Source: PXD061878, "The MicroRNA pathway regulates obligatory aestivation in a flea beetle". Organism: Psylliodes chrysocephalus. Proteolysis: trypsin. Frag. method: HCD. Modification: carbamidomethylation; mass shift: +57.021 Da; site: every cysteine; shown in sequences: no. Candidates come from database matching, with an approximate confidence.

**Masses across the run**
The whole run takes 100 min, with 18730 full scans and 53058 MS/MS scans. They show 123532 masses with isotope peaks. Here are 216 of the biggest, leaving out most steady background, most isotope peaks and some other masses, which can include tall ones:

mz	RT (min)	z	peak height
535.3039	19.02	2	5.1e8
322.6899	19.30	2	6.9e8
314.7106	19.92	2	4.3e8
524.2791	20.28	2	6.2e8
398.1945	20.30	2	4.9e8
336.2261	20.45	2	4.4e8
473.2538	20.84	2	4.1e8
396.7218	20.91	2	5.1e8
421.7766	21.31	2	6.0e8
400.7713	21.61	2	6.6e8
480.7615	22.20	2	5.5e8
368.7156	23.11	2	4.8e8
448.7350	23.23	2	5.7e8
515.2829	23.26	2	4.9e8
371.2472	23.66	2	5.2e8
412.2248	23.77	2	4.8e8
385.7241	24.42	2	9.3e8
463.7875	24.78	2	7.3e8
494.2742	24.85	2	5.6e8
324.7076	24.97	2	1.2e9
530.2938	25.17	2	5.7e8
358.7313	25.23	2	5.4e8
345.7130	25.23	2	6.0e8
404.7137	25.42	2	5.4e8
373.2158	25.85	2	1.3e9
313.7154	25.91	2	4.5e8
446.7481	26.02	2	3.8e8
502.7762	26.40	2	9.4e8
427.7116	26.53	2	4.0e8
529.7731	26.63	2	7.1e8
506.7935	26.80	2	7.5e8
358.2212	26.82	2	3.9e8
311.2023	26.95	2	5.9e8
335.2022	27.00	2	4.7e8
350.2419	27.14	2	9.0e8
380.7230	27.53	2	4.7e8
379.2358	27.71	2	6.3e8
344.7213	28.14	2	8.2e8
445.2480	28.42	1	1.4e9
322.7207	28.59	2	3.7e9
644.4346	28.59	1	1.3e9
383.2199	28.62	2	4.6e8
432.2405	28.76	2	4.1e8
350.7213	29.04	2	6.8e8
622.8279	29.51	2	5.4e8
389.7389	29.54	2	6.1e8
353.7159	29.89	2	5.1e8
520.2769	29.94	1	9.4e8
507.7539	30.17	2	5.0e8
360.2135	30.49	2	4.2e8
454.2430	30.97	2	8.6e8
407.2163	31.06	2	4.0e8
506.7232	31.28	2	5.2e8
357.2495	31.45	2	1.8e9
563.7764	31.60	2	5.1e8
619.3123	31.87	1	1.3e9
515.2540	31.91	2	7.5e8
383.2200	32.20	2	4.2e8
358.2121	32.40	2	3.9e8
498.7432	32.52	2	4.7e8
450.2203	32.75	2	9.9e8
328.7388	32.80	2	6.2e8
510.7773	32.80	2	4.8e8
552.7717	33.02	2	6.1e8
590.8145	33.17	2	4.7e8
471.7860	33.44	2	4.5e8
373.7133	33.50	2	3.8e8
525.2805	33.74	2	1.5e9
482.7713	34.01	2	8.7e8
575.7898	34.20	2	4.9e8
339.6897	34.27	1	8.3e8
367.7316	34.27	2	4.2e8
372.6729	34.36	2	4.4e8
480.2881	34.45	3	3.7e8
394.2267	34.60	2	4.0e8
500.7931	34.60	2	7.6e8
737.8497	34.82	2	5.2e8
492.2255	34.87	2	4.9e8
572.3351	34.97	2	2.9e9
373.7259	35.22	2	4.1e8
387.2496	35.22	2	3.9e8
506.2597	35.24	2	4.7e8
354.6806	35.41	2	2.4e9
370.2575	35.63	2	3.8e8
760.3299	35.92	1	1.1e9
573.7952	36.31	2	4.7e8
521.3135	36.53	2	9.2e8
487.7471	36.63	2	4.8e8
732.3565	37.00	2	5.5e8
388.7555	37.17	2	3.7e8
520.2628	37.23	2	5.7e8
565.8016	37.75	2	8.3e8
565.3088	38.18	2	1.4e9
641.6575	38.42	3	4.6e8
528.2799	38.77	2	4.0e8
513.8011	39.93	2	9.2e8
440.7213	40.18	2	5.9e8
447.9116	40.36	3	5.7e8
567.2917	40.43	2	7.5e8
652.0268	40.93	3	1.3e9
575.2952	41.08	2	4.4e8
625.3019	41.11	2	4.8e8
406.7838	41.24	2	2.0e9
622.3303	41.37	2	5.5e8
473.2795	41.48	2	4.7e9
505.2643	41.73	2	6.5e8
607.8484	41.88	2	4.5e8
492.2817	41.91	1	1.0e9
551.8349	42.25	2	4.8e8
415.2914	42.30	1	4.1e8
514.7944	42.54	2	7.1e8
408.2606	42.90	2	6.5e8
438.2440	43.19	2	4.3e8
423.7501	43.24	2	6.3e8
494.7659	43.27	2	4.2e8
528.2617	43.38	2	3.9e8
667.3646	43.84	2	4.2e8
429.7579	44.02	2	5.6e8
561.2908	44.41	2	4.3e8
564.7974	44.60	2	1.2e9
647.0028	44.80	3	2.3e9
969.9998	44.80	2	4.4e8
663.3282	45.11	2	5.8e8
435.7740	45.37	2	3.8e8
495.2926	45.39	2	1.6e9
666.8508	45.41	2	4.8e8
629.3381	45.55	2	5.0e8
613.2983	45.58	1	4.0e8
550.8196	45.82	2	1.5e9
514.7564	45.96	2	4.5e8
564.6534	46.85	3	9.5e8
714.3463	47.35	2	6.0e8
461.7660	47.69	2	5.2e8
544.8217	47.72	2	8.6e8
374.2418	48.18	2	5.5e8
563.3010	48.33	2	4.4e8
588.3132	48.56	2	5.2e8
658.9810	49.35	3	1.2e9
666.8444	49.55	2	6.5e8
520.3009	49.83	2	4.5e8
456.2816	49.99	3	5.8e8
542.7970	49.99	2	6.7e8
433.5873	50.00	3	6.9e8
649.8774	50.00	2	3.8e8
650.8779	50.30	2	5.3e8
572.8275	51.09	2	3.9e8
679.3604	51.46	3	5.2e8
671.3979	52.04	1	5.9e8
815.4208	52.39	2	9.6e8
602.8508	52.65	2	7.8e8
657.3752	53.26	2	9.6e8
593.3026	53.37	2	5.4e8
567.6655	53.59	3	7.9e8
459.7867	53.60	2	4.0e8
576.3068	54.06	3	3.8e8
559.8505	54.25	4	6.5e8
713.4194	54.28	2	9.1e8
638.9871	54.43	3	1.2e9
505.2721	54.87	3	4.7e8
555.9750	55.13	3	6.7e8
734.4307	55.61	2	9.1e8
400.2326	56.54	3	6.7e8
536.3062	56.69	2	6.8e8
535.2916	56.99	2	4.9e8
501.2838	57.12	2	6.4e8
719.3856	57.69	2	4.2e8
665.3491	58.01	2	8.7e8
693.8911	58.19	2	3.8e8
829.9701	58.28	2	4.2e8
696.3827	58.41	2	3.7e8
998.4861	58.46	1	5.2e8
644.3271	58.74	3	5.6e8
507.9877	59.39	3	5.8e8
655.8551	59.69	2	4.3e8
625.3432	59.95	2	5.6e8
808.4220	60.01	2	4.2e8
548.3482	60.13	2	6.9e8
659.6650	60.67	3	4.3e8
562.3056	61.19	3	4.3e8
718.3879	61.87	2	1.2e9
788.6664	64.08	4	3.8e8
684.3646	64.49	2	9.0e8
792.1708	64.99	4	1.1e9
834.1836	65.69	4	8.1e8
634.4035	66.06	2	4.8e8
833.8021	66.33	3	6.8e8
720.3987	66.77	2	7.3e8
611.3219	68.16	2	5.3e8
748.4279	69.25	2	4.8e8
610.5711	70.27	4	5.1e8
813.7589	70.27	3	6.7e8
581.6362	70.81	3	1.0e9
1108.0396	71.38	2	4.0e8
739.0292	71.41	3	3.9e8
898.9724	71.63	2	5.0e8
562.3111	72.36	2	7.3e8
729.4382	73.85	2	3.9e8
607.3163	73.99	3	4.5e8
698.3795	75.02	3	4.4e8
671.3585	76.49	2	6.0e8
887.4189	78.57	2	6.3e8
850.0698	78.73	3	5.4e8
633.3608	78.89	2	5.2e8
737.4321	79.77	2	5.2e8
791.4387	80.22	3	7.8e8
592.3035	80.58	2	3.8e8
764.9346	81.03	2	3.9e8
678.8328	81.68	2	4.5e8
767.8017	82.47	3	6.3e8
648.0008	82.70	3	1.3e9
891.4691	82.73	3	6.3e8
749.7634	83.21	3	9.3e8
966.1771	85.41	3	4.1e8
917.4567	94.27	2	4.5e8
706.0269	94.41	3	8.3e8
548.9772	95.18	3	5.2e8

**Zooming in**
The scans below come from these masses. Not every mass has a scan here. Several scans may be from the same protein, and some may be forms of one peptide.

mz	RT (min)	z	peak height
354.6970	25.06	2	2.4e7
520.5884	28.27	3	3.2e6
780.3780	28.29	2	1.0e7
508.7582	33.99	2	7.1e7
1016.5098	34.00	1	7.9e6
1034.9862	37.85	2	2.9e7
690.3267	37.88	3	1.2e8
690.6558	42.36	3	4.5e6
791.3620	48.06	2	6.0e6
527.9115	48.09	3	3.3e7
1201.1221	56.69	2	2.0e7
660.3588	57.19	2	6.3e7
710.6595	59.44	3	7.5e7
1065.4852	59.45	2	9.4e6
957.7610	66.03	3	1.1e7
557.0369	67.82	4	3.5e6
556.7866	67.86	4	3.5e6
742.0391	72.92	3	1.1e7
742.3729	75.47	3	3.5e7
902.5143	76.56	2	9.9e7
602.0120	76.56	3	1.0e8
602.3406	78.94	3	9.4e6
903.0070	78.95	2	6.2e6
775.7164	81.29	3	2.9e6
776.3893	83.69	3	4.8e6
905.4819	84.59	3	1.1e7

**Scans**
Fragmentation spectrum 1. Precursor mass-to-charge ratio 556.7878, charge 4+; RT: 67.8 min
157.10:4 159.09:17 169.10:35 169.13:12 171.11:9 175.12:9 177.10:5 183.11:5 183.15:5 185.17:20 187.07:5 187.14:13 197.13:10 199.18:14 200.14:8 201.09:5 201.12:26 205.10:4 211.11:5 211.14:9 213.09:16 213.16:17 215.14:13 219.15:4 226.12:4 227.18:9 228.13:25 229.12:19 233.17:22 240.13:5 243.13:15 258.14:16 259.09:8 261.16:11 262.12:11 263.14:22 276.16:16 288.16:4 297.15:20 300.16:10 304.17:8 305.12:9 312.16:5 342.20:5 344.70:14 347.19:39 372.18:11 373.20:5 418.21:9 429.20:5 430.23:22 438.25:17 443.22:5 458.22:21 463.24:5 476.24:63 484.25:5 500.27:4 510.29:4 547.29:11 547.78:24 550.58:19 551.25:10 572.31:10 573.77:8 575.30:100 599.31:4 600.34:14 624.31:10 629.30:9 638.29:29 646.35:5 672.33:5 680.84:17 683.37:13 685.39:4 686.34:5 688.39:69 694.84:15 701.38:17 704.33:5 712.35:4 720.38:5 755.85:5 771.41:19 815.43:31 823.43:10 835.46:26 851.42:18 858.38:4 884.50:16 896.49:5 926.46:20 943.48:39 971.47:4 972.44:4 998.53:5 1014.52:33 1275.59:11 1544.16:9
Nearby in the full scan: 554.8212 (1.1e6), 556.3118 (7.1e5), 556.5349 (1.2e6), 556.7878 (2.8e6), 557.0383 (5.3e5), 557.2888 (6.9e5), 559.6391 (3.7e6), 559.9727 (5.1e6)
Call: VGFNGGDEKLEELFLVEAEK at M+1
Reliability: 99%
Peak labels: y5 (575.30), y6 (688.39), y4 (476.24), y3 (347.19), b12(2+) (638.29), y7 (835.46), y4-H2O (458.22), y2 (276.16), y2-H2O (258.14), b13(2+) (694.84), y6(2+) (344.70), b12 (1275.59), int LEE (372.18), int VEA (300.16), b4 (418.21), b12-H2O(2+) (629.30), b3 (304.17), b11(2+) (573.77), int VEAE (429.20), y5(2+) (288.16), b2 (157.10)

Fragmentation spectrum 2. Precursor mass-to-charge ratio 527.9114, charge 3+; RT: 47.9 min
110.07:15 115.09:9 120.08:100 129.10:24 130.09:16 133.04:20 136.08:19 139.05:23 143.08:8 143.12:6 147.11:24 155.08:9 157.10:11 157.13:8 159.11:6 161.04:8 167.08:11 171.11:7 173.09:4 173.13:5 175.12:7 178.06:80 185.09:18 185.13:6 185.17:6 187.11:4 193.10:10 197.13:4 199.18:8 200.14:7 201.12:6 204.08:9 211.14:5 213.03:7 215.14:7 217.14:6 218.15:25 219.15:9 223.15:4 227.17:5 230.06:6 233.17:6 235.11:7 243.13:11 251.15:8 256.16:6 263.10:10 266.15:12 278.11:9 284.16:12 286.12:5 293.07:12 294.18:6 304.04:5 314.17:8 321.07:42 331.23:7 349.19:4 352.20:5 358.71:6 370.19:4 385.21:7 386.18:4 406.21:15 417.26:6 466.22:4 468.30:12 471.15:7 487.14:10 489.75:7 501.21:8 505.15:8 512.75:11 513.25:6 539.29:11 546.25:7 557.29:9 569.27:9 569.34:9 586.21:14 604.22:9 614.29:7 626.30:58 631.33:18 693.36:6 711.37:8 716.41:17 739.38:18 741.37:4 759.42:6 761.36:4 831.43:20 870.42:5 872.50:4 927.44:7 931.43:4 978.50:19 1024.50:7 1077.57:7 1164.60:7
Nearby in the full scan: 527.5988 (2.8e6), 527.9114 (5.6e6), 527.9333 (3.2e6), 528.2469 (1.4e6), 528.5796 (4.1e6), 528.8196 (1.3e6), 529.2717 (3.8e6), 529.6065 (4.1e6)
Call: CCPSVFDFTHIAK
Reliability: 99%
Peak labels: immonium F (120.08), b2 (321.07), y2 (218.15), y1-H2O (129.10), y1 (147.11), y7 (831.43), a1 (133.04), y8 (978.50), y11(2+) (631.33), y6 (716.41), y1-NH3 (130.09), immonium H (110.07), b5-H2O (586.21), a2 (293.07), int PSV (284.16), int PSV-H2O (266.15), y9(2+) (539.29), b4-H2O (487.14), y5 (569.34), b5 (604.22), b4 (505.15), int DFTH (501.21), y10 (1164.60), y3 (331.23), y9 (1077.57), int PSVFD (546.25), y2-H2O (200.14), y8(2+) (489.75), y2-NH3 (201.12), y6(2+) (358.71), int THI (352.20), int FTH (386.18)

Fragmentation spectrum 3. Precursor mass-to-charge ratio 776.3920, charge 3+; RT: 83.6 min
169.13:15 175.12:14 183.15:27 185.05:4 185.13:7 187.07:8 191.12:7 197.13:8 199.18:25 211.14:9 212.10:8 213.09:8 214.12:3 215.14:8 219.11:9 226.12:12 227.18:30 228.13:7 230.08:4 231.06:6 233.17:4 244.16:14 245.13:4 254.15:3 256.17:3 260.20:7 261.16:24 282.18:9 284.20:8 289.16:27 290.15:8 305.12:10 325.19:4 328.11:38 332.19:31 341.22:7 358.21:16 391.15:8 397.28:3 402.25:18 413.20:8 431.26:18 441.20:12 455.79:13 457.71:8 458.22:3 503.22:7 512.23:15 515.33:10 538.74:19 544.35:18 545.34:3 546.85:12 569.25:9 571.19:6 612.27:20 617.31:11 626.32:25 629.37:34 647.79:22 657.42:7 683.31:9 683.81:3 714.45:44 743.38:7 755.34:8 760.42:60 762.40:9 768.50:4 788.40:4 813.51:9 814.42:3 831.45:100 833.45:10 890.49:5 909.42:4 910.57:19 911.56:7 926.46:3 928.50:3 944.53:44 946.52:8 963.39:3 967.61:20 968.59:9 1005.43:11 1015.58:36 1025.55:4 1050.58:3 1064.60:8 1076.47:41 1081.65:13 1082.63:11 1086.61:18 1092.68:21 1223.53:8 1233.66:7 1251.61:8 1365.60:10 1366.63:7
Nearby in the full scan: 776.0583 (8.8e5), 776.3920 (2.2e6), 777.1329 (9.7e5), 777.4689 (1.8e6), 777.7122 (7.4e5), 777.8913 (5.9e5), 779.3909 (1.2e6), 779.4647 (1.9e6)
Call: IIMM[Oxidation]QGGGCGAFAAIAMNLLNR at M+2
Reliability: 85%
Peak labels: y7 (831.45), y6 (760.42), y8 (944.53), y9 (1015.58), y5 (629.37), b2 (227.18), y2 (289.16), a2 (199.18), y3 (402.25), y10 (1086.61), b3 (358.21), y1 (175.12), y4 (515.33), int AFA (290.15), y6-NH3 (743.38), y11 (1233.66), int NLL (341.22), int AAI (256.17), y7-NH3 (814.42)
Looks chimeric with: DDPIAGWNDNFNGPVGLLVAGGK (3+, m/z 776.05): b2 (231.06), y3 (261.16), b3 (328.11), y4 (332.19), y5 (431.26), b4 (441.20), b5 (512.23), y6 (544.35), b6 (569.25), y7 (657.42), y8 (714.45), b7 (755.34), y9 (813.51), y10 (910.57)

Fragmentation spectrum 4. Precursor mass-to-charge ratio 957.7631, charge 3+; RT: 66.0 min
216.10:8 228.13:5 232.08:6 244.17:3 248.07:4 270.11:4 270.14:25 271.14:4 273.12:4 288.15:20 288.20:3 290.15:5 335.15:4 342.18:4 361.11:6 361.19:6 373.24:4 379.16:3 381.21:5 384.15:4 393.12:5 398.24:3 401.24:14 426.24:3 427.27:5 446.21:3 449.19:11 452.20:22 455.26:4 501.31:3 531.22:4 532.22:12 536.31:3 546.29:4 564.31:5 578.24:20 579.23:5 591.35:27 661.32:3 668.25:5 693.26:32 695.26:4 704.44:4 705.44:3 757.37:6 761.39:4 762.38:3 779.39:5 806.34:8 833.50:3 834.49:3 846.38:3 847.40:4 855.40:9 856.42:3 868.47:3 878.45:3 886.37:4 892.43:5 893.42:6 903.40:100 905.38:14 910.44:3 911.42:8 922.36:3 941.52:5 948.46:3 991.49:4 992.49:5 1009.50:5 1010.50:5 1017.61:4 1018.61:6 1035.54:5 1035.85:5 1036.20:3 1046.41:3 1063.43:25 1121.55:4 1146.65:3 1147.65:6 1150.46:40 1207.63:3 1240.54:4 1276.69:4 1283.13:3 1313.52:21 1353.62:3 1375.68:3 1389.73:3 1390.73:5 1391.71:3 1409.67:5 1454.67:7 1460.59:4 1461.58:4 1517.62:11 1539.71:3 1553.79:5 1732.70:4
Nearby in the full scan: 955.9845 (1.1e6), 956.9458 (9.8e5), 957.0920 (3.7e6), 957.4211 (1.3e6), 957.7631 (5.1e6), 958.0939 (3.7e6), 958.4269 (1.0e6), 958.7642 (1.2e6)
Call: SSLLYNTMVQSQGFYSCPIDENCR at M+2
Reliability: 99%
Peak labels: y7 (903.40), y9 (1150.46), y5 (693.26), y8 (1063.43), b3-H2O (270.14), y7(2+) (452.20), y10 (1313.52), b3 (288.15), y4 (578.24), b4 (401.24), y8(2+) (532.22), y3 (449.19), y12 (1517.62), y6 (806.34), int NT (216.10), b9+i (1010.50), b7 (779.39), b8-H2O (892.43), b13 (1409.67), b5 (564.31), int VQ (228.13), b9 (1009.50), b9-H2O+i (992.49), y11 (1460.59), b9-H2O (991.49), y2 (335.15), y14 (1732.70), y7-NH3 (886.37), b5-H2O (546.29), b7-H2O (761.39), int SC (248.07), a4 (373.24), int SQG (273.12), int NTMV (446.21), a5 (536.31), b8 (910.44), int YNT (379.16), y15-NH3(2+) (922.36), b14-NH3 (1539.71), y8-NH3 (1046.41), b6-NH3 (661.32)

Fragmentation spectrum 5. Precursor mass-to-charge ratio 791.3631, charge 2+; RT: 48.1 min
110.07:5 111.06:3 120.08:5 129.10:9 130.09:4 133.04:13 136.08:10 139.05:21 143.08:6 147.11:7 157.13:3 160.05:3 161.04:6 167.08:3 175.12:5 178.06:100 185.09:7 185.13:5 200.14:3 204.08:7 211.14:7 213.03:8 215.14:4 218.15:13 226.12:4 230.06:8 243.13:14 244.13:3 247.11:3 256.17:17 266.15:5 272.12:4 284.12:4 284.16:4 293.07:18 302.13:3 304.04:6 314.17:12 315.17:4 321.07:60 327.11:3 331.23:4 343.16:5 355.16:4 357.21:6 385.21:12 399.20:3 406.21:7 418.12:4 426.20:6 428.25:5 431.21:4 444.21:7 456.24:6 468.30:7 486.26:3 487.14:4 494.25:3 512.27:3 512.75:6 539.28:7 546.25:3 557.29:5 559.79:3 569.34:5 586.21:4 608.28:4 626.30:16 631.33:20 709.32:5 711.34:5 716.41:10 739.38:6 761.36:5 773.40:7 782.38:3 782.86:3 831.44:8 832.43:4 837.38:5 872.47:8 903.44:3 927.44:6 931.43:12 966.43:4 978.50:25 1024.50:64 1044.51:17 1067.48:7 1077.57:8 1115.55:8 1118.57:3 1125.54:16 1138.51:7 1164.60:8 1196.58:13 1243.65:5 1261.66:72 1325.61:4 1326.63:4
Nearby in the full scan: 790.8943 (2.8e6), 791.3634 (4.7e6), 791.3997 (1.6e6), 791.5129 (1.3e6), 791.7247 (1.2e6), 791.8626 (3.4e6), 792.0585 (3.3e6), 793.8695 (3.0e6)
Same neutral mass as scan 2, in a different charge state and at about the same time. Recurring here: scan 2's y5, y6, y7, y8, y9, y9(2+), y10 and y11(2+).
Call: CCPSVFDFTHIAK
Reliability: 99%
Peak labels: y11 (1261.66), b2 (321.07), y8 (978.50), y11(2+) (631.33), a2 (293.07), a1 (133.04), y2 (218.15), y6 (716.41), y1-H2O (129.10), y7 (831.44), y10 (1164.60), y9 (1077.57), y9(2+) (539.28), y1 (147.11), y11-H2O (1243.65), immonium H (110.07), int PSV-H2O (266.15), immonium F (120.08), y12(2+) (711.34), y5 (569.34), y3 (331.23), int PSV (284.16), b4-H2O (487.14), b3 (418.12), b5-H2O (586.21), y1-NH3 (130.09), y2-H2O (200.14), int PSVFD (546.25)

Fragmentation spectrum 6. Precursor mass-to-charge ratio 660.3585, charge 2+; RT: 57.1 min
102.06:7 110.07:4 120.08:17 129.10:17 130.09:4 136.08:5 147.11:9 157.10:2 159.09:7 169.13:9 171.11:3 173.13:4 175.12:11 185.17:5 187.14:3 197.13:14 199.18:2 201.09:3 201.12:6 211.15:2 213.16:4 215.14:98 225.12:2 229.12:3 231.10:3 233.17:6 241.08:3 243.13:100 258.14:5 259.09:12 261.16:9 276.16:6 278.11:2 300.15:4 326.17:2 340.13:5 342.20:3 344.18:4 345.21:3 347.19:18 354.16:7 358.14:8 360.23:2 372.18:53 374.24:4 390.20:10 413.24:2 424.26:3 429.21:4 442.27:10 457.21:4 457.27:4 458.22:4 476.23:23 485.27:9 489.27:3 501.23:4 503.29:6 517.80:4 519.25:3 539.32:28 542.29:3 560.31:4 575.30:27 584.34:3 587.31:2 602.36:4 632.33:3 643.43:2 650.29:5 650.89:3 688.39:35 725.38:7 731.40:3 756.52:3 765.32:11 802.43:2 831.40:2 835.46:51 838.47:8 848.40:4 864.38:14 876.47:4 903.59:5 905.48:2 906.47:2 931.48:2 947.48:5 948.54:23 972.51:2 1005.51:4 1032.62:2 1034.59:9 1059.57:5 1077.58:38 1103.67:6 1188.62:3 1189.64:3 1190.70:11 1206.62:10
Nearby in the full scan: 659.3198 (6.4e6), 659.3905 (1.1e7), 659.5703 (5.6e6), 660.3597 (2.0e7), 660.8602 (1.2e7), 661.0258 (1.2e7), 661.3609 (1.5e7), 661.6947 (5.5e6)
Call: LEELFLVEAEK
Reliability: 99%
Peak labels: b2 (243.13), a2 (215.14), b3 (372.18), y7 (835.46), y9 (1077.58), y6 (688.39), y5 (575.30), y8 (948.54), y4 (476.23), y3 (347.19), immonium F (120.08), y1-H2O (129.10), int EE (259.09), int ELF (390.20), y10 (1206.62), int LF (261.16), y1 (147.11), b3-H2O (354.16), immonium E (102.06), int ELFL (503.29), y2 (276.16), int LF-CO (233.17), int VE-CO (201.12), y2-H2O (258.14), y9-H2O (1059.57), int LV-CO (185.17), int LFL (374.24), y1-NH3 (130.09), a3 (344.18), int VEA (300.15), int LV (213.16), int EA (201.09), int VE (229.12), int EE-H2O (241.08), int FLVE (489.27), int EELF (519.25), int LVE (342.20), int EE-CO (231.10), y10-H2O (1188.62), b5 (632.33), int FLV (360.23), b2-H2O (225.12)
Looks chimeric with: VGATIEYNVPVIGEPPPTK (3+, m/z 661.03): b2 (157.10), y3 (345.21), b5 (442.27), y5 (539.32), y7 (725.38), y8 (838.47), b9 (947.48), y10 (1034.59)

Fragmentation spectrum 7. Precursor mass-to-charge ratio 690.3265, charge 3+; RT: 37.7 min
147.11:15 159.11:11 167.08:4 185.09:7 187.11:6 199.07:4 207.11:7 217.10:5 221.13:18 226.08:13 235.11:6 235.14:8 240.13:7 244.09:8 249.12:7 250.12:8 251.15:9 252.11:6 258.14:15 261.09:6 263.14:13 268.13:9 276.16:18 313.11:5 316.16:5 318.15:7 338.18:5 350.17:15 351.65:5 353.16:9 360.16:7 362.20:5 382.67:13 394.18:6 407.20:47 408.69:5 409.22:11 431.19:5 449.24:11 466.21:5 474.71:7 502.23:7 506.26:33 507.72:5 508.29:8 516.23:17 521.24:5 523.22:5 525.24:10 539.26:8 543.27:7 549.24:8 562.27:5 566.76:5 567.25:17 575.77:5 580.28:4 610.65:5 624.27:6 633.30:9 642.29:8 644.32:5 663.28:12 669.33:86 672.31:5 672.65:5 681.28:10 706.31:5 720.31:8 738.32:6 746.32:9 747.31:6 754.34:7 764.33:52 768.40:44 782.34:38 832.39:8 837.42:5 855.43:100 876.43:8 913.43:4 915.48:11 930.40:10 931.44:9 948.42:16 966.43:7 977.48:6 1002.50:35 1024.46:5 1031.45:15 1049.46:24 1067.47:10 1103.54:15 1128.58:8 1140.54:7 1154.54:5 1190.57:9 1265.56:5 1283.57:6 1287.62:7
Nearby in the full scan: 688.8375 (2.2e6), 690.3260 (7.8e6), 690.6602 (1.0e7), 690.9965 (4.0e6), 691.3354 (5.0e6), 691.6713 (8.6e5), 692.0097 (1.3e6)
Call: ENSVHNTPSTFSVYVMEK
Reliability: 99%
Peak labels: y7 (855.43), y5 (669.33), b7-H2O (764.33), y3 (407.20), y6 (768.40), b7 (782.34), y8 (1002.50), y4 (506.26), b10-H2O (1049.46), y2 (276.16), int TF-CO (221.13), b5 (567.25), b9-H2O (948.42), y1 (147.11), y2-H2O (258.14), int SVY (350.17), y9 (1103.54), b7-H2O(2+) (382.67), int VY (263.14), b2-H2O (226.08), b6-H2O (663.28), int SVYV (449.24), int SV-CO (159.11), b10 (1067.47), b10-H2O(2+) (525.24), y10 (1190.57), int HNT (353.16), b2 (244.09), a5 (539.26), b5-H2O (549.24), int VY-CO (235.14), b12-H2O(2+) (642.29), int FS-CO (207.11), b9 (966.43), int TF (249.12), int VME (360.16), y9-H2O(2+) (543.27), b9-H2O(2+) (474.71), int PS (185.09), y11 (1287.62), b12-H2O (1283.57), int YVM (394.18), int HN (252.11), int FS (235.11), int ME (261.09), int SV (187.11), y7-H2O (837.42), y11(2+) (644.32), int FS-H2O (217.10), b3-H2O (313.11), int VYV (362.20), y16(2+) (913.43), int PS-H2O (167.08)

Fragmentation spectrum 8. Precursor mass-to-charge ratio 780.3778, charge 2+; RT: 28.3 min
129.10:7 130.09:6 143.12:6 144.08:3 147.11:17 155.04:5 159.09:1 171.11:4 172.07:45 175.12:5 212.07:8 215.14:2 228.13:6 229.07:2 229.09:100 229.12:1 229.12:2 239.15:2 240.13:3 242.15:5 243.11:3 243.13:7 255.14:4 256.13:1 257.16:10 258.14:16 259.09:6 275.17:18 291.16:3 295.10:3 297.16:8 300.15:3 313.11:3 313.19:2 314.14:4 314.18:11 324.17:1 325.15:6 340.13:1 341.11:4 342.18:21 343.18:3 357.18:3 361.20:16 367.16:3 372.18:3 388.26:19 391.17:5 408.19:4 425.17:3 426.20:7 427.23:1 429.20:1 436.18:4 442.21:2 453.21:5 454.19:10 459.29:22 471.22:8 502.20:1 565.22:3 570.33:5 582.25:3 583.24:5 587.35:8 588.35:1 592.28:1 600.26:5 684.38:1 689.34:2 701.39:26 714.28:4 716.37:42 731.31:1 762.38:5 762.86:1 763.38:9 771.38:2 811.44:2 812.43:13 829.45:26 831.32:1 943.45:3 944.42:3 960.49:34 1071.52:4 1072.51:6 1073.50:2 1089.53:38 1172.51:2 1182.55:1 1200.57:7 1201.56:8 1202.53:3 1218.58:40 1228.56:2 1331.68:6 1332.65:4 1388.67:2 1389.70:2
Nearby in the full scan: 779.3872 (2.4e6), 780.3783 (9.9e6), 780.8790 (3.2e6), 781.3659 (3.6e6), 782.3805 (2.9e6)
Call: NGGLEEMQNQALQK
Reliability: 99%
Peak labels: b3 (229.09), b2 (172.07), y10 (1218.58), y9 (1089.53), y8 (960.49), y6 (701.39), y7 (829.45), y4 (459.29), b4 (342.18), y3 (388.26), y2 (275.17), y1 (147.11), y2-NH3 (258.14), y7-NH3 (812.43), a4 (314.18), y2-H2O (257.16), b5-NH3 (454.19), b3-NH3 (212.07), y10-NH3 (1201.56), b5 (471.22), y5 (587.35), y1-H2O (129.10), y10-H2O (1200.57), int LE (243.13), b4-NH3 (325.15), int GL-CO (143.12), y1-NH3 (130.09), y9-NH3 (1072.51), int EE (259.09), int GGL (228.13), b5-H2O (453.21), b6 (600.26), b2-NH3 (155.04), y5-NH3 (570.33), int LQ (242.15), int GL (171.11), y9-H2O (1071.52), b7-NH3 (714.28), int NQA (314.14), b6-H2O (582.25), int GLE (300.15), int LEE (372.18), int QN (243.11), int GGLE (357.18), a2 (144.08), int QAL (313.19), int LE-CO (215.14), int QNQA (442.21), y12 (1388.67), b11 (1172.51), b7 (731.31), int GLEE (429.20), b4-H2O (324.17), int MQNQ (502.20), int NQAL (427.23)

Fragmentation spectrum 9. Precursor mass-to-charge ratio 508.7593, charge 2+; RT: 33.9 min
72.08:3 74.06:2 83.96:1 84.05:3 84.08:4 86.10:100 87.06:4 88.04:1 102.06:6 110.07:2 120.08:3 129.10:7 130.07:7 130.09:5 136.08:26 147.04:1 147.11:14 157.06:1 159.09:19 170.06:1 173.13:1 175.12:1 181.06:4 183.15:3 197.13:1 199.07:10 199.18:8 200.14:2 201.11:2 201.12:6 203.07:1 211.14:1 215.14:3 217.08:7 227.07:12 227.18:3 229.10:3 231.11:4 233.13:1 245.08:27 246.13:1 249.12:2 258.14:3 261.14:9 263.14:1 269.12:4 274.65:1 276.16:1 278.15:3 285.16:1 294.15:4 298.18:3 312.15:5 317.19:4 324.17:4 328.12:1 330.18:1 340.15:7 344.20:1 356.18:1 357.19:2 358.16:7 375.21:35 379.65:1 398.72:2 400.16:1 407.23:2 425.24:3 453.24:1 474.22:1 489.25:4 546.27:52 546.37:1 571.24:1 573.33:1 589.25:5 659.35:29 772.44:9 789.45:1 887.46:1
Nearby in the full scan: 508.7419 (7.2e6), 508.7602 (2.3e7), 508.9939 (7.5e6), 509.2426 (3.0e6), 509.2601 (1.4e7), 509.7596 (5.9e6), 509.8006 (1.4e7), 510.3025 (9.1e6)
Call: EDLLGNPMK
Reliability: 99%
Peak labels: immonium L/I (86.10), y5 (546.27), y3 (375.21), y6 (659.35), b2 (245.08), y1 (147.11), b2-H2O (227.07), y7 (772.44), int LL-CO (199.18), b3-H2O (340.15), b3 (358.16), a2 (217.08), y1-H2O (129.10), a1 (102.06), y1-NH3 (130.09), int GNP (269.12), immonium N (87.06), y4 (489.25), immonium K-NH3 (84.08), int PM (229.10), y2 (278.15), int LL (227.18), immonium E-H2O (84.05), y3-H2O (357.19), int PM-CO (201.11), immonium D (88.04), y6(2+) (330.18), y8 (887.46), int GNPM (400.16), int LGN (285.16), b4-H2O (453.24)

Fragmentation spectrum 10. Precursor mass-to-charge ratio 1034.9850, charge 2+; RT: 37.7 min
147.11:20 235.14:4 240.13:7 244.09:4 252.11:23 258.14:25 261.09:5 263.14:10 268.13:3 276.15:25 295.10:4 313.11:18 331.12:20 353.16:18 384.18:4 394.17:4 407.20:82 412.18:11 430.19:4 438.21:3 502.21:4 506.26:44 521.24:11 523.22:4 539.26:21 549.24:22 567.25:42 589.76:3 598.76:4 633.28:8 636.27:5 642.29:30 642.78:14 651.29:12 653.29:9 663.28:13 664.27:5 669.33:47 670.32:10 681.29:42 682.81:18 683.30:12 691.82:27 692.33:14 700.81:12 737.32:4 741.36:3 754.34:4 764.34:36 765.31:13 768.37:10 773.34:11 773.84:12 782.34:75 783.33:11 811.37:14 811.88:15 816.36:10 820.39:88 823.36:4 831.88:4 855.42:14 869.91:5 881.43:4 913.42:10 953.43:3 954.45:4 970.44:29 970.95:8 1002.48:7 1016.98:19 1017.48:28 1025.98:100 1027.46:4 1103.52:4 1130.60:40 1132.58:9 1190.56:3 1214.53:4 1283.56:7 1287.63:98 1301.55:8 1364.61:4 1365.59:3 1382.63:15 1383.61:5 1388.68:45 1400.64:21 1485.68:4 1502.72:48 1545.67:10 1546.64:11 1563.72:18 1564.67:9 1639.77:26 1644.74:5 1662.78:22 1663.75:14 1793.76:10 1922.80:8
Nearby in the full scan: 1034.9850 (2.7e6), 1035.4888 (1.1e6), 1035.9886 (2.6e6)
Same neutral mass as scan 7, at another charge and at about the same time. Shared peaks include that scan's y2, y3, y4, y5, y7, y8, y10 and y11.
Call: ENSVHNTPSTFSVYVMEK
Reliability: 99%
Peak labels: precursor-H2O(2+) (1025.98), y11 (1287.63), y14(2+) (820.39), y3 (407.20), b7 (782.34), y13 (1502.72), y5 (669.33), y12 (1388.68), y4 (506.26), b5 (567.25), b6 (681.29), b7-H2O (764.34), b12-H2O(2+) (642.29), b13-H2O(2+) (691.82), y14 (1639.77), y2-H2O (258.14), y2 (276.15), int HN (252.11), b15 (1662.78), b5-H2O (549.24), a5 (539.26), b13 (1400.64), b3 (331.12), y1 (147.11), b3-H2O (313.11), int HNT (353.16), b14 (1563.72), b13-H2O (1382.63), y14-NH3(2+) (811.88), y7 (855.42), b12-NH3(2+) (642.78), y14-H2O(2+) (811.37), b6-H2O (663.28), b7-NH3 (765.31), b14-NH3(2+) (773.84), b12(2+) (651.29), b13(2+) (700.81), b4-H2O (412.18), b14-H2O(2+) (773.34), b14-H2O (1545.67), int VY (263.14), y8 (1002.48), b12-H2O (1283.56), b15-H2O (1644.74), b6-NH3 (664.27), y15(2+) (869.91), int ME (261.09), b13-NH3 (1383.61), int VY-CO (235.14), a7 (754.34), y13-NH3 (1485.68), b11-H2O(2+) (598.76), b2 (244.09), b11 (1214.53), b4 (430.19), b15-NH3(2+) (823.36), int YVME (523.22), b15(2+) (831.88), y10 (1190.56), int NSVH (438.21), b17-NH3(2+) (953.43)

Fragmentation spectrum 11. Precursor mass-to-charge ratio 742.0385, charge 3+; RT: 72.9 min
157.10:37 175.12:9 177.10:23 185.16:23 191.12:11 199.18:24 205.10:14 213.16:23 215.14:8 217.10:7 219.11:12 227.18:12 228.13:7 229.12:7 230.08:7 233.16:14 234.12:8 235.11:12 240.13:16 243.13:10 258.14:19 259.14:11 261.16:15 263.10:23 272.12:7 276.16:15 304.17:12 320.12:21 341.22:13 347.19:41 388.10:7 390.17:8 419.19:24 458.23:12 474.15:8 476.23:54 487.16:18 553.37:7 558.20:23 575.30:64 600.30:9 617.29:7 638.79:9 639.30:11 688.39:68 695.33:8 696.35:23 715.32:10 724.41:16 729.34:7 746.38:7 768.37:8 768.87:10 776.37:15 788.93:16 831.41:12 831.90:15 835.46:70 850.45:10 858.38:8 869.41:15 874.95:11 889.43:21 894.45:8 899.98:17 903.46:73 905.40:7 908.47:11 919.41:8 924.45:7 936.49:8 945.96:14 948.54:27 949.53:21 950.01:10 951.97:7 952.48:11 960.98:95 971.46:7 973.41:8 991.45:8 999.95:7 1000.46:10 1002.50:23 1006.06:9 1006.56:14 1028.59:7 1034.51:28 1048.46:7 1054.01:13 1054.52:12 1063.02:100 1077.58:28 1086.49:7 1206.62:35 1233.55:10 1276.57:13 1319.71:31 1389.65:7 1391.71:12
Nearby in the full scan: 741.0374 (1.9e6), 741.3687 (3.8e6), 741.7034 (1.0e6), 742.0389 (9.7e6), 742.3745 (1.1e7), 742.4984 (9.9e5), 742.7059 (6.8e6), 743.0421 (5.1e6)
Relative to scan 6, this peptide measures about 904.39 Da heavier. The peaks in common include scan 6's y3, y4, y5, y6, y7, y8, y9 and y10. Shifted by that mass: scan 6's b3 to 1276.57 (b12 here).
Call: VGFN[Deamidated]GGDEKLEELFLVEAEK
Reliability: 99%
Peak labels: y19(2+) (1063.02), y17(2+) (960.98), y16(2+) (903.46), y7 (835.46), y6 (688.39), y5 (575.30), y4 (476.23), y3 (347.19), b2 (157.10), y10 (1206.62), y11 (1319.71), y9 (1077.58), y18(2+) (1034.51), y8 (948.54), b4 (419.19), int LV (213.16), int FN[Deamidated] (263.10), int GF-CO (177.10), int LV-CO (185.16), int GFN[Deamidated] (320.12), y2-H2O (258.14), y13(2+) (788.93), y12(2+) (724.41), y2 (276.16), int LF (261.16), int LF-CO (233.16), int GF (205.10), y19-H2O(2+) (1054.01), b12 (1276.57), b3 (304.17), y4-H2O (458.23), int FN[Deamidated]-CO (235.11), b16(2+) (874.95), int LE (243.13), b14(2+) (768.87), b10-H2O (1000.46), b12(2+) (638.79), b13(2+) (695.33), y16-H2O(2+) (894.45), int LE-CO (215.14), y17-H2O(2+) (951.97), b9 (905.40), b13 (1389.65), int VE (229.12), int N[Deamidated]GG (230.08)

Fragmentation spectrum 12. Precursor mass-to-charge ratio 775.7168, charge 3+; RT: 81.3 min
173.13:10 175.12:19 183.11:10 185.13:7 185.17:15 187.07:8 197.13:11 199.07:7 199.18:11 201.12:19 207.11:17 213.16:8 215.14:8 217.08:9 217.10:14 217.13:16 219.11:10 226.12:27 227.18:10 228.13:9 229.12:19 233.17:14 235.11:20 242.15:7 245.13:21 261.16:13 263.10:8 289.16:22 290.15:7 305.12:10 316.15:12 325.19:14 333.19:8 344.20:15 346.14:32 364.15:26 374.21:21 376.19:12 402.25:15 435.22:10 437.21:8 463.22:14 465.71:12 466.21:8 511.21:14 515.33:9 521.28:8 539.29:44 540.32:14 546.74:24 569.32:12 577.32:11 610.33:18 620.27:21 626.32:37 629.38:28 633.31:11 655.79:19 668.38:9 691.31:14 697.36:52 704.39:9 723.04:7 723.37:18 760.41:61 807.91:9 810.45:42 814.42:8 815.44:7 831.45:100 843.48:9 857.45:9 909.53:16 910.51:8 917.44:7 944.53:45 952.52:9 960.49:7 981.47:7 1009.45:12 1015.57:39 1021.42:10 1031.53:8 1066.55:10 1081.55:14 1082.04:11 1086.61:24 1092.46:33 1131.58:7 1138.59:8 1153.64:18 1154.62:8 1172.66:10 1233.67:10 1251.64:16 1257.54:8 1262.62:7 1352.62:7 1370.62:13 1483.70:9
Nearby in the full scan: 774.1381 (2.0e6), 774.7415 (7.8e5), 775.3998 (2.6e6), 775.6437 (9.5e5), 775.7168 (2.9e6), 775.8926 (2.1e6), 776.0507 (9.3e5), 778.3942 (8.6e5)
Call: IIM[Oxidation]MQGGGCGAFAAIAMNLLNR
Reliability: 95%
Not ruled out: IIMM[Oxidation]QGGGCGAFAAIAMNLLNR, 5%
The peaks do not settle the modification site.
Peak labels under the best match: y7 (831.45), y6 (760.41), y8 (944.53), y9 (1015.57), b11 (1092.46), y5 (629.38), y10 (1086.61), y2 (289.16), b3 (374.21), y1 (175.12), y3 (402.25), b5 (633.31), a2 (199.18), b10 (1021.42), b2 (227.18), y11 (1233.67), y4 (515.33), y7-NH3 (814.42), int AFA (290.15)

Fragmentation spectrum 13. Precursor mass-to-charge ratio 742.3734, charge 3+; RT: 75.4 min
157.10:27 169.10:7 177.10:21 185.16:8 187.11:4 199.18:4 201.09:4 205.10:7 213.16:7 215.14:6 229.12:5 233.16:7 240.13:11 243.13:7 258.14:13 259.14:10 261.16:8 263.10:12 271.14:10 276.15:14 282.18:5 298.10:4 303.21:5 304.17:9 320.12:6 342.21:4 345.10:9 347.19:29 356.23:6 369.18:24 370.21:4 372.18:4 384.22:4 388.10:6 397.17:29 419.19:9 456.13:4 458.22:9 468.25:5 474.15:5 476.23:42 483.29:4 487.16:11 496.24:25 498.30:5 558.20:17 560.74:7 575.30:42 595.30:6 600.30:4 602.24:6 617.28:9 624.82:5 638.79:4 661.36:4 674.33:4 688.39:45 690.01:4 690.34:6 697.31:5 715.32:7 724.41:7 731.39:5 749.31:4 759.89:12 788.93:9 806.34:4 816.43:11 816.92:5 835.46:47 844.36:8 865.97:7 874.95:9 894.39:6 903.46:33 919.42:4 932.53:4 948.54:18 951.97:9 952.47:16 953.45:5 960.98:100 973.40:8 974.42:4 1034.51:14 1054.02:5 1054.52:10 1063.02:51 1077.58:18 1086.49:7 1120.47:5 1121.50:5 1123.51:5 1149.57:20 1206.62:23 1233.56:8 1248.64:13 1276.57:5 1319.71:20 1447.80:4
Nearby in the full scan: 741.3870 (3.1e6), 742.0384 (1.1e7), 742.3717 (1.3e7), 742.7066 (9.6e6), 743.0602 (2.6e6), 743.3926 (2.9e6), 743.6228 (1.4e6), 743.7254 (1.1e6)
Call: VGFN[Deamidated]GGDEKLEELFLVEAEK at M+1
Reliability: 90%
Peak labels: y17(2+) (960.98), y19(2+) (1063.02), y7 (835.46), y6 (688.39), y5 (575.30), y4 (476.23), y16(2+) (903.46), y3 (347.19), b2 (157.10), y10 (1206.62), int GF-CO (177.10), y11 (1319.71), y8 (948.54), y9 (1077.58), y17-NH3(2+) (952.47), y18(2+) (1034.51), y2 (276.15), y2-H2O (258.14), int FN[Deamidated] (263.10), y19-H2O(2+)+i (1054.52), b4 (419.19), b3 (304.17), y17-H2O(2+) (951.97), int N[Deamidated]GGD (345.10), y4-H2O (458.22), y13(2+) (788.93), int LV-CO (185.16), int LF (261.16), int LV (213.16), int LF-CO (233.16), y12(2+) (724.41), int GF (205.10), int LE (243.13), y10-NH3(2+) (595.30), int GFN[Deamidated] (320.12), int LE-CO (215.14), y18(3+)+i (690.34), b12 (1276.57), int VE (229.12), y19-H2O(2+) (1054.02), int EA (201.09), y12 (1447.80), b12(2+) (638.79), int LEE (372.18), y18(3+) (690.01)

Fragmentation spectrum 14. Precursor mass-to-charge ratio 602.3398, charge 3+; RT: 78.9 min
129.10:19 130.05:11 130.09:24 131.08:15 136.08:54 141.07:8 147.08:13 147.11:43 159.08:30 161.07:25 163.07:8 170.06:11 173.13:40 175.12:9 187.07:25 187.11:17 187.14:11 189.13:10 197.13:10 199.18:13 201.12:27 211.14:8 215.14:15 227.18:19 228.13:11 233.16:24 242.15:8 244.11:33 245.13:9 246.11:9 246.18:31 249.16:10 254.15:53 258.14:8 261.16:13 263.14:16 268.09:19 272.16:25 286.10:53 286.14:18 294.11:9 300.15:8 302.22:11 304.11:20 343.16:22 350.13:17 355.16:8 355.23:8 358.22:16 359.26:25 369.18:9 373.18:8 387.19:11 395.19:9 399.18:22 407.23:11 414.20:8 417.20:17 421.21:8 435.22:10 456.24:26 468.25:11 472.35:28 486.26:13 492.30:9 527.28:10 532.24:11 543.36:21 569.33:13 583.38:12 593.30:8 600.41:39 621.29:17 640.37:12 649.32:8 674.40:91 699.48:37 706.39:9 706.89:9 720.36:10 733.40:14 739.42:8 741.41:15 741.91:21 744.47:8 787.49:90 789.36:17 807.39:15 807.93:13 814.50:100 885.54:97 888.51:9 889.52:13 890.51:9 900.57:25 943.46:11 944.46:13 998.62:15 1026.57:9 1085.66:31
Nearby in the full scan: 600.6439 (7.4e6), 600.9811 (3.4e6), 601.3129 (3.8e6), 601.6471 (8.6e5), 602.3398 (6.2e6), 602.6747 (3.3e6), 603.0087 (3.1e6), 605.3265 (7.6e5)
Call: ASLYN[Deamidated]AVSLADVQLLVK
Reliability: 95%
Peak labels: y7 (814.50), y8 (885.54), immonium Y (136.08), b3-H2O (254.15), y1 (147.11), y5 (600.41), y6 (699.48), y2 (246.18), y10 (1085.66), b2 (159.08), y4 (472.35), int DVQL (456.24), b3 (272.16), y3 (359.26), y1-NH3 (130.09), int DVQ (343.16), y1-H2O (129.10), int N[Deamidated]AV (286.14), int YN[Deamidated]A (350.13), b6 (621.29), b8 (807.39), a2 (131.08), y9 (998.62), y5-NH3 (583.38), b5-H2O (532.24), int SLAD (387.19), b4 (435.22), b7 (720.36), b2-H2O (141.07), int LAD (300.15), int QLL (355.23), int ADVQ (414.20), int AVS (258.14)

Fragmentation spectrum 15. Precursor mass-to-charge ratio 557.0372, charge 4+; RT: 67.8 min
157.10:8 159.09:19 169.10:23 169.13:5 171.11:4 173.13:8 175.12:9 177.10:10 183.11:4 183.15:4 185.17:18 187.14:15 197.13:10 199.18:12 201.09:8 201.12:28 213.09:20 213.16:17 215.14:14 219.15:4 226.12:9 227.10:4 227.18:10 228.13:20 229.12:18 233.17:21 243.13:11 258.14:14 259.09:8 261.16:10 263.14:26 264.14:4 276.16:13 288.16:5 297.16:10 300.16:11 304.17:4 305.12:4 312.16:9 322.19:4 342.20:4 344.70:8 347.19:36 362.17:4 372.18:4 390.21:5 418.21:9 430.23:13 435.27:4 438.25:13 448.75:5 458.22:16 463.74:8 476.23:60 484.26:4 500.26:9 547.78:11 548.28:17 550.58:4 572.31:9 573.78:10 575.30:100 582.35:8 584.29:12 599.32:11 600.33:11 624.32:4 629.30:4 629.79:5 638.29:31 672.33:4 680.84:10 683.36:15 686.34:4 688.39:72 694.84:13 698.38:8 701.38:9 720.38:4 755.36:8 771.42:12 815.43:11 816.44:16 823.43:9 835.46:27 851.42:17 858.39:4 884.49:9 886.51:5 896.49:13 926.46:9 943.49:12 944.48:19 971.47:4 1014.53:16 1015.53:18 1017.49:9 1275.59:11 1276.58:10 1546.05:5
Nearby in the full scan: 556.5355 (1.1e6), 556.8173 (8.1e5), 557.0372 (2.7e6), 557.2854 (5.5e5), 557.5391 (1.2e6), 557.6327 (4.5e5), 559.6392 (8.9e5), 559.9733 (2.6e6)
Call: VGFNGGDEKLEELFLVEAEK at M+2
Reliability: 99%
Peak labels: y5 (575.30), y6 (688.39), y4 (476.23), y3 (347.19), b12(2+) (638.29), y7 (835.46), y4-H2O (458.22), y2-H2O (258.14), b13(2+) (694.84), y2 (276.16), int VEA (300.16), b12 (1275.59), b11(2+) (573.78), b4 (418.21), b10 (1017.49), y6(2+) (344.70), b2 (157.10), y5(2+) (288.16), b12-NH3(2+) (629.79), int LEE (372.18), b12-H2O(2+) (629.30), b3 (304.17), int LVE (342.20)

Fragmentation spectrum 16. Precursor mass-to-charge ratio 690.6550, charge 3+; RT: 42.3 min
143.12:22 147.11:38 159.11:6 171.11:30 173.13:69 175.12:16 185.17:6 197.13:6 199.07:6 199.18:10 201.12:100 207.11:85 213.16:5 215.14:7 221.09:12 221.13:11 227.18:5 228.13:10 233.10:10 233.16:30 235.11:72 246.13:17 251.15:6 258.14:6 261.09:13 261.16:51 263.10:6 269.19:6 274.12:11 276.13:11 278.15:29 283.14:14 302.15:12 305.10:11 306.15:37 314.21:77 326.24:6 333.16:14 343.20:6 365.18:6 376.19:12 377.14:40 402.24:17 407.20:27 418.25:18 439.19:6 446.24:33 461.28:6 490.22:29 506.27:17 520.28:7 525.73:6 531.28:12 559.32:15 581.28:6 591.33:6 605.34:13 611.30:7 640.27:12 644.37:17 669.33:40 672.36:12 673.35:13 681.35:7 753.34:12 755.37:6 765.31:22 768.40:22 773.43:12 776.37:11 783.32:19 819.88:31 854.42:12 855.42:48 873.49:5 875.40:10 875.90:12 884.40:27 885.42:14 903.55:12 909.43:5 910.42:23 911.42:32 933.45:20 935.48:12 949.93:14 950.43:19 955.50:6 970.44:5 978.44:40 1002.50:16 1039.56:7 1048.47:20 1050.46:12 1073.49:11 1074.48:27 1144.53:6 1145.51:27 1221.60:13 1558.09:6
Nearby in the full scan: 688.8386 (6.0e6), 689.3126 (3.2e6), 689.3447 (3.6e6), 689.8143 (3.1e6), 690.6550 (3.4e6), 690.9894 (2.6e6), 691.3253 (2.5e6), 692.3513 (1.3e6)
Compared with scan 7, the neutral mass is about 0.99 Da heavier. Recurring here: scan 7's y1, y3, y4, y5, y6, y7 and y8. Moved by the same mass: that scan's b7 to 783.32.
Call: EN[Deamidated]SVHNTPSTFSVYVMEK
Reliability: 50%
Not ruled out: ENSVHN[Deamidated]TPSTFSVYVMEK, 35%
The peaks do not settle the modification site.
Peak labels under the best match: y7 (855.42), y5 (669.33), y1 (147.11), y3 (407.20), b7-H2O (765.31), y6 (768.40), b7 (783.32), y4 (506.27), y8 (1002.50), y6-NH3(2+) (376.19), b10-H2O (1050.46), b10-H2O(2+) (525.73), y2-H2O (258.14)

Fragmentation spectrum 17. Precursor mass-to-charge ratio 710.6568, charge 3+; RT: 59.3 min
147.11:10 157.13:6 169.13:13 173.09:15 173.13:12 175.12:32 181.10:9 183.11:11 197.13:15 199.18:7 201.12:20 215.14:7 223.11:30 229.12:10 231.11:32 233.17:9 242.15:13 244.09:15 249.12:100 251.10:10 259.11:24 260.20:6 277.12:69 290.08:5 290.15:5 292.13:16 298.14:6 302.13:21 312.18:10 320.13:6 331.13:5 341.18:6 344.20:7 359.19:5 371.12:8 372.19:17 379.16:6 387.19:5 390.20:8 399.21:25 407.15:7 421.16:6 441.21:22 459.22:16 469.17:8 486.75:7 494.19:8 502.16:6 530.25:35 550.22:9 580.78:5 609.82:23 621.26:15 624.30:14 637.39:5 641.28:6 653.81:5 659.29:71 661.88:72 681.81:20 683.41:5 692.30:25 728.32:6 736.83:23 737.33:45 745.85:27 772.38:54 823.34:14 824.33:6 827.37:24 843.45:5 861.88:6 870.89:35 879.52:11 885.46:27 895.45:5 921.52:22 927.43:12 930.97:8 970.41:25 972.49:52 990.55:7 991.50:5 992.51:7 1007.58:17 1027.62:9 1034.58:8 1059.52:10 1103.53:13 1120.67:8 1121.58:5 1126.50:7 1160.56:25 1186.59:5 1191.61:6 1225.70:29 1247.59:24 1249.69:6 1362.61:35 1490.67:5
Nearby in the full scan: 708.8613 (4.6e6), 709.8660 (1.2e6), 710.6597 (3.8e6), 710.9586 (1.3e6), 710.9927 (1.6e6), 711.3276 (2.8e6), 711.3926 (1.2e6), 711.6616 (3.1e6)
Call: EFLSYQDSGMSLIEMSHR
Reliability: 99%
Peak labels: a2 (249.12), y5 (659.29), b2 (277.12), y6 (772.38), y8 (972.49), y13-NH3(2+) (737.33), y15(2+) (870.89), y12 (1362.61), y4 (530.25), y1 (175.12), y7 (885.46), y13(2+) (745.85), b8 (970.41), y3 (399.21), y10 (1160.56), y11 (1247.59), y14(2+) (827.37), b2-H2O (259.11), y13-H2O(2+) (736.83), y12(2+) (681.81), int LS (201.12), b3-H2O (372.19), b4-H2O (459.22), int YQ (292.13), int QD (244.09), y11(2+) (624.30), y9 (1103.53), int LS-CO (173.13), y16(2+) (927.43), int LS-H2O (183.11), y2 (312.18), b3 (390.20), int SYQD (494.19), y8(2+) (486.75), int YQD (407.15), y5-H2O (641.28), int SYQ (379.16), y15-H2O(2+) (861.88), y13 (1490.67), int QDS (331.13), y10(2+) (580.78)

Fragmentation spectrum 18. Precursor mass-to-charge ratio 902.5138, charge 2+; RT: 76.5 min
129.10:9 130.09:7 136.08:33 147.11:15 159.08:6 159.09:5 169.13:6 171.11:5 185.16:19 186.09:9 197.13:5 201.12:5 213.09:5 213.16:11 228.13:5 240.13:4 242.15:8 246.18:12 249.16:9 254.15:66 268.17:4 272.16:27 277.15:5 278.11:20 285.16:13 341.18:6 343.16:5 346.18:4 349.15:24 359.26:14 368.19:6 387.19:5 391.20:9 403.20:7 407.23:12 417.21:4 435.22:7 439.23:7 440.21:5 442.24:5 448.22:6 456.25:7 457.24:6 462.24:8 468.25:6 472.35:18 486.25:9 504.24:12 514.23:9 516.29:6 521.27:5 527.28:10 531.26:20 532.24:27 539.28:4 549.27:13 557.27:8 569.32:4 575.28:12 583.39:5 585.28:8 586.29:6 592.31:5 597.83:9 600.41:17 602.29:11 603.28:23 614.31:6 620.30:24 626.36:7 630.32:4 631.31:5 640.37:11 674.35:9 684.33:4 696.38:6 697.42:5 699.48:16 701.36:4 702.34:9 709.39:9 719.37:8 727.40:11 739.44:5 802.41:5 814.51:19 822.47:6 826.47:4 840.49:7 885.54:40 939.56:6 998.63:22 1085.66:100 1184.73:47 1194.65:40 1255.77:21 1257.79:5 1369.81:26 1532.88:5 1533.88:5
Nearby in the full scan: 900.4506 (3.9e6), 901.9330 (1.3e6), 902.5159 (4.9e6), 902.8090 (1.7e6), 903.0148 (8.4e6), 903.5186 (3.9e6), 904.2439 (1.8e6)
Against scan 14, the neutral mass is about 0.98 Da lighter. Recurring here: that scan's y3, y4, y5, y6, y7, y8, y9 and y10. Shifted by that mass: scan 14's b6 to 620.30, b7 to 719.37.
Call: ASLYNAVSLADVQLLVK
Reliability: 99%
Peak labels: y10 (1085.66), b3-H2O (254.15), y11 (1184.73), y8 (885.54), immonium Y (136.08), b3 (272.16), b5-NH3 (532.24), y13 (1369.81), b6 (620.30), int YNA (349.15), b6-NH3 (603.28), y9 (998.63), y12 (1255.77), int YN (278.11), b5-H2O (531.26), y7 (814.51), int LV-CO (185.16), y4 (472.35), y5 (600.41), y6 (699.48), y1 (147.11), y3 (359.26), b5 (549.27), int NAV (285.16), y2 (246.18), a4 (407.23), int LV (213.16), b6-H2O (602.29), int LYN (391.20), y1-H2O (129.10), int LY-CO (249.16), int NA (186.09), b7-NH3 (702.34), int QL (242.15), int LYNA (462.24), b7 (719.37), int DVQL (456.25), b4 (435.22), y1-NH3 (130.09), b2 (159.08), int YNAV (448.22), y14+i (1533.88), int SL (201.12), int VQ (228.13), int LY (277.15), int DVQ (343.16), int SLAD (387.19), y5-NH3 (583.39), a5 (521.27), a6 (592.31), int AV (171.11), y14 (1532.88), b7-H2O (701.36), b4-H2O (417.21)

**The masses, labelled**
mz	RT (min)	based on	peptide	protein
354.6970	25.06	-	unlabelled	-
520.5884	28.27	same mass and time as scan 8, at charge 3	NGGLEEMQNQALQK	phosphoserine transaminase (A0A9P0G9T0)
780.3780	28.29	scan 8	NGGLEEMQNQALQK	phosphoserine transaminase (A0A9P0G9T0)
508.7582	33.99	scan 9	EDLLGNPMK	phosphoserine transaminase (A0A9P0G9T0)
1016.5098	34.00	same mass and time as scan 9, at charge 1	EDLLGNPMK	phosphoserine transaminase (A0A9P0G9T0)
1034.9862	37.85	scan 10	ENSVHNTPSTFSVYVMEK	phosphoserine transaminase (A0A9P0G9T0)
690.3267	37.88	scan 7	ENSVHNTPSTFSVYVMEK	phosphoserine transaminase (A0A9P0G9T0)
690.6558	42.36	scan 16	EN[Deamidated]SVHNTPSTFSVYVMEK (site uncertain)	phosphoserine transaminase (A0A9P0G9T0)
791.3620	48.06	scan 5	CCPSVFDFTHIAK	phosphoserine transaminase (A0A9P0G9T0)
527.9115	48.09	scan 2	CCPSVFDFTHIAK	phosphoserine transaminase (A0A9P0G9T0)
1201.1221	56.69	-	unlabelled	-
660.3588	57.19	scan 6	LEELFLVEAEK	phosphoserine transaminase (A0A9P0G9T0)
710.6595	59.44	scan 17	EFLSYQDSGMSLIEMSHR	phosphoserine transaminase (A0A9P0G9T0)
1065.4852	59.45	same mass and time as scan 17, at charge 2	EFLSYQDSGMSLIEMSHR	phosphoserine transaminase (A0A9P0G9T0)
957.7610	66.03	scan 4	SSLLYNTMVQSQGFYSCPIDENCR at M+2	phosphoserine transaminase (A0A9P0G9T0)
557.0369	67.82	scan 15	VGFNGGDEKLEELFLVEAEK at M+2	phosphoserine transaminase (A0A9P0G9T0)
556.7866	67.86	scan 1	VGFNGGDEKLEELFLVEAEK at M+1	phosphoserine transaminase (A0A9P0G9T0)
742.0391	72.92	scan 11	VGFN[Deamidated]GGDEKLEELFLVEAEK	phosphoserine transaminase (A0A9P0G9T0)
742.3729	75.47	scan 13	VGFN[Deamidated]GGDEKLEELFLVEAEK at M+1	phosphoserine transaminase (A0A9P0G9T0)
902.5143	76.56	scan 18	ASLYNAVSLADVQLLVK	phosphoserine transaminase (A0A9P0G9T0)
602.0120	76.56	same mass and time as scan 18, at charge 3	ASLYNAVSLADVQLLVK	phosphoserine transaminase (A0A9P0G9T0)
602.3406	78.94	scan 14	ASLYN[Deamidated]AVSLADVQLLVK	phosphoserine transaminase (A0A9P0G9T0)
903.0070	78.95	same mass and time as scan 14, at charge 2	ASLYN[Deamidated]AVSLADVQLLVK	phosphoserine transaminase (A0A9P0G9T0)
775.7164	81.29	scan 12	IIM[Oxidation]MQGGGCGAFAAIAMNLLNR (site uncertain)	phosphoserine transaminase (A0A9P0G9T0)
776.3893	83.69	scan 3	IIMM[Oxidation]QGGGCGAFAAIAMNLLNR at M+2	phosphoserine transaminase (A0A9P0G9T0)
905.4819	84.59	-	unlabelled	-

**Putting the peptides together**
- Scans 1, 2, 3, 4, 5, 6, 7, 8, 9, 10, 11, 12, 13, 14, 15, 16, 17 and 18: 10 peptides of phosphoserine transaminase (PSYICH_LOCUS8318, A0A9P0G9T0). These scans cover residues 28-45, 72-93, 212-251, 259-296, 305-324 and 341-357 of its 369 residues.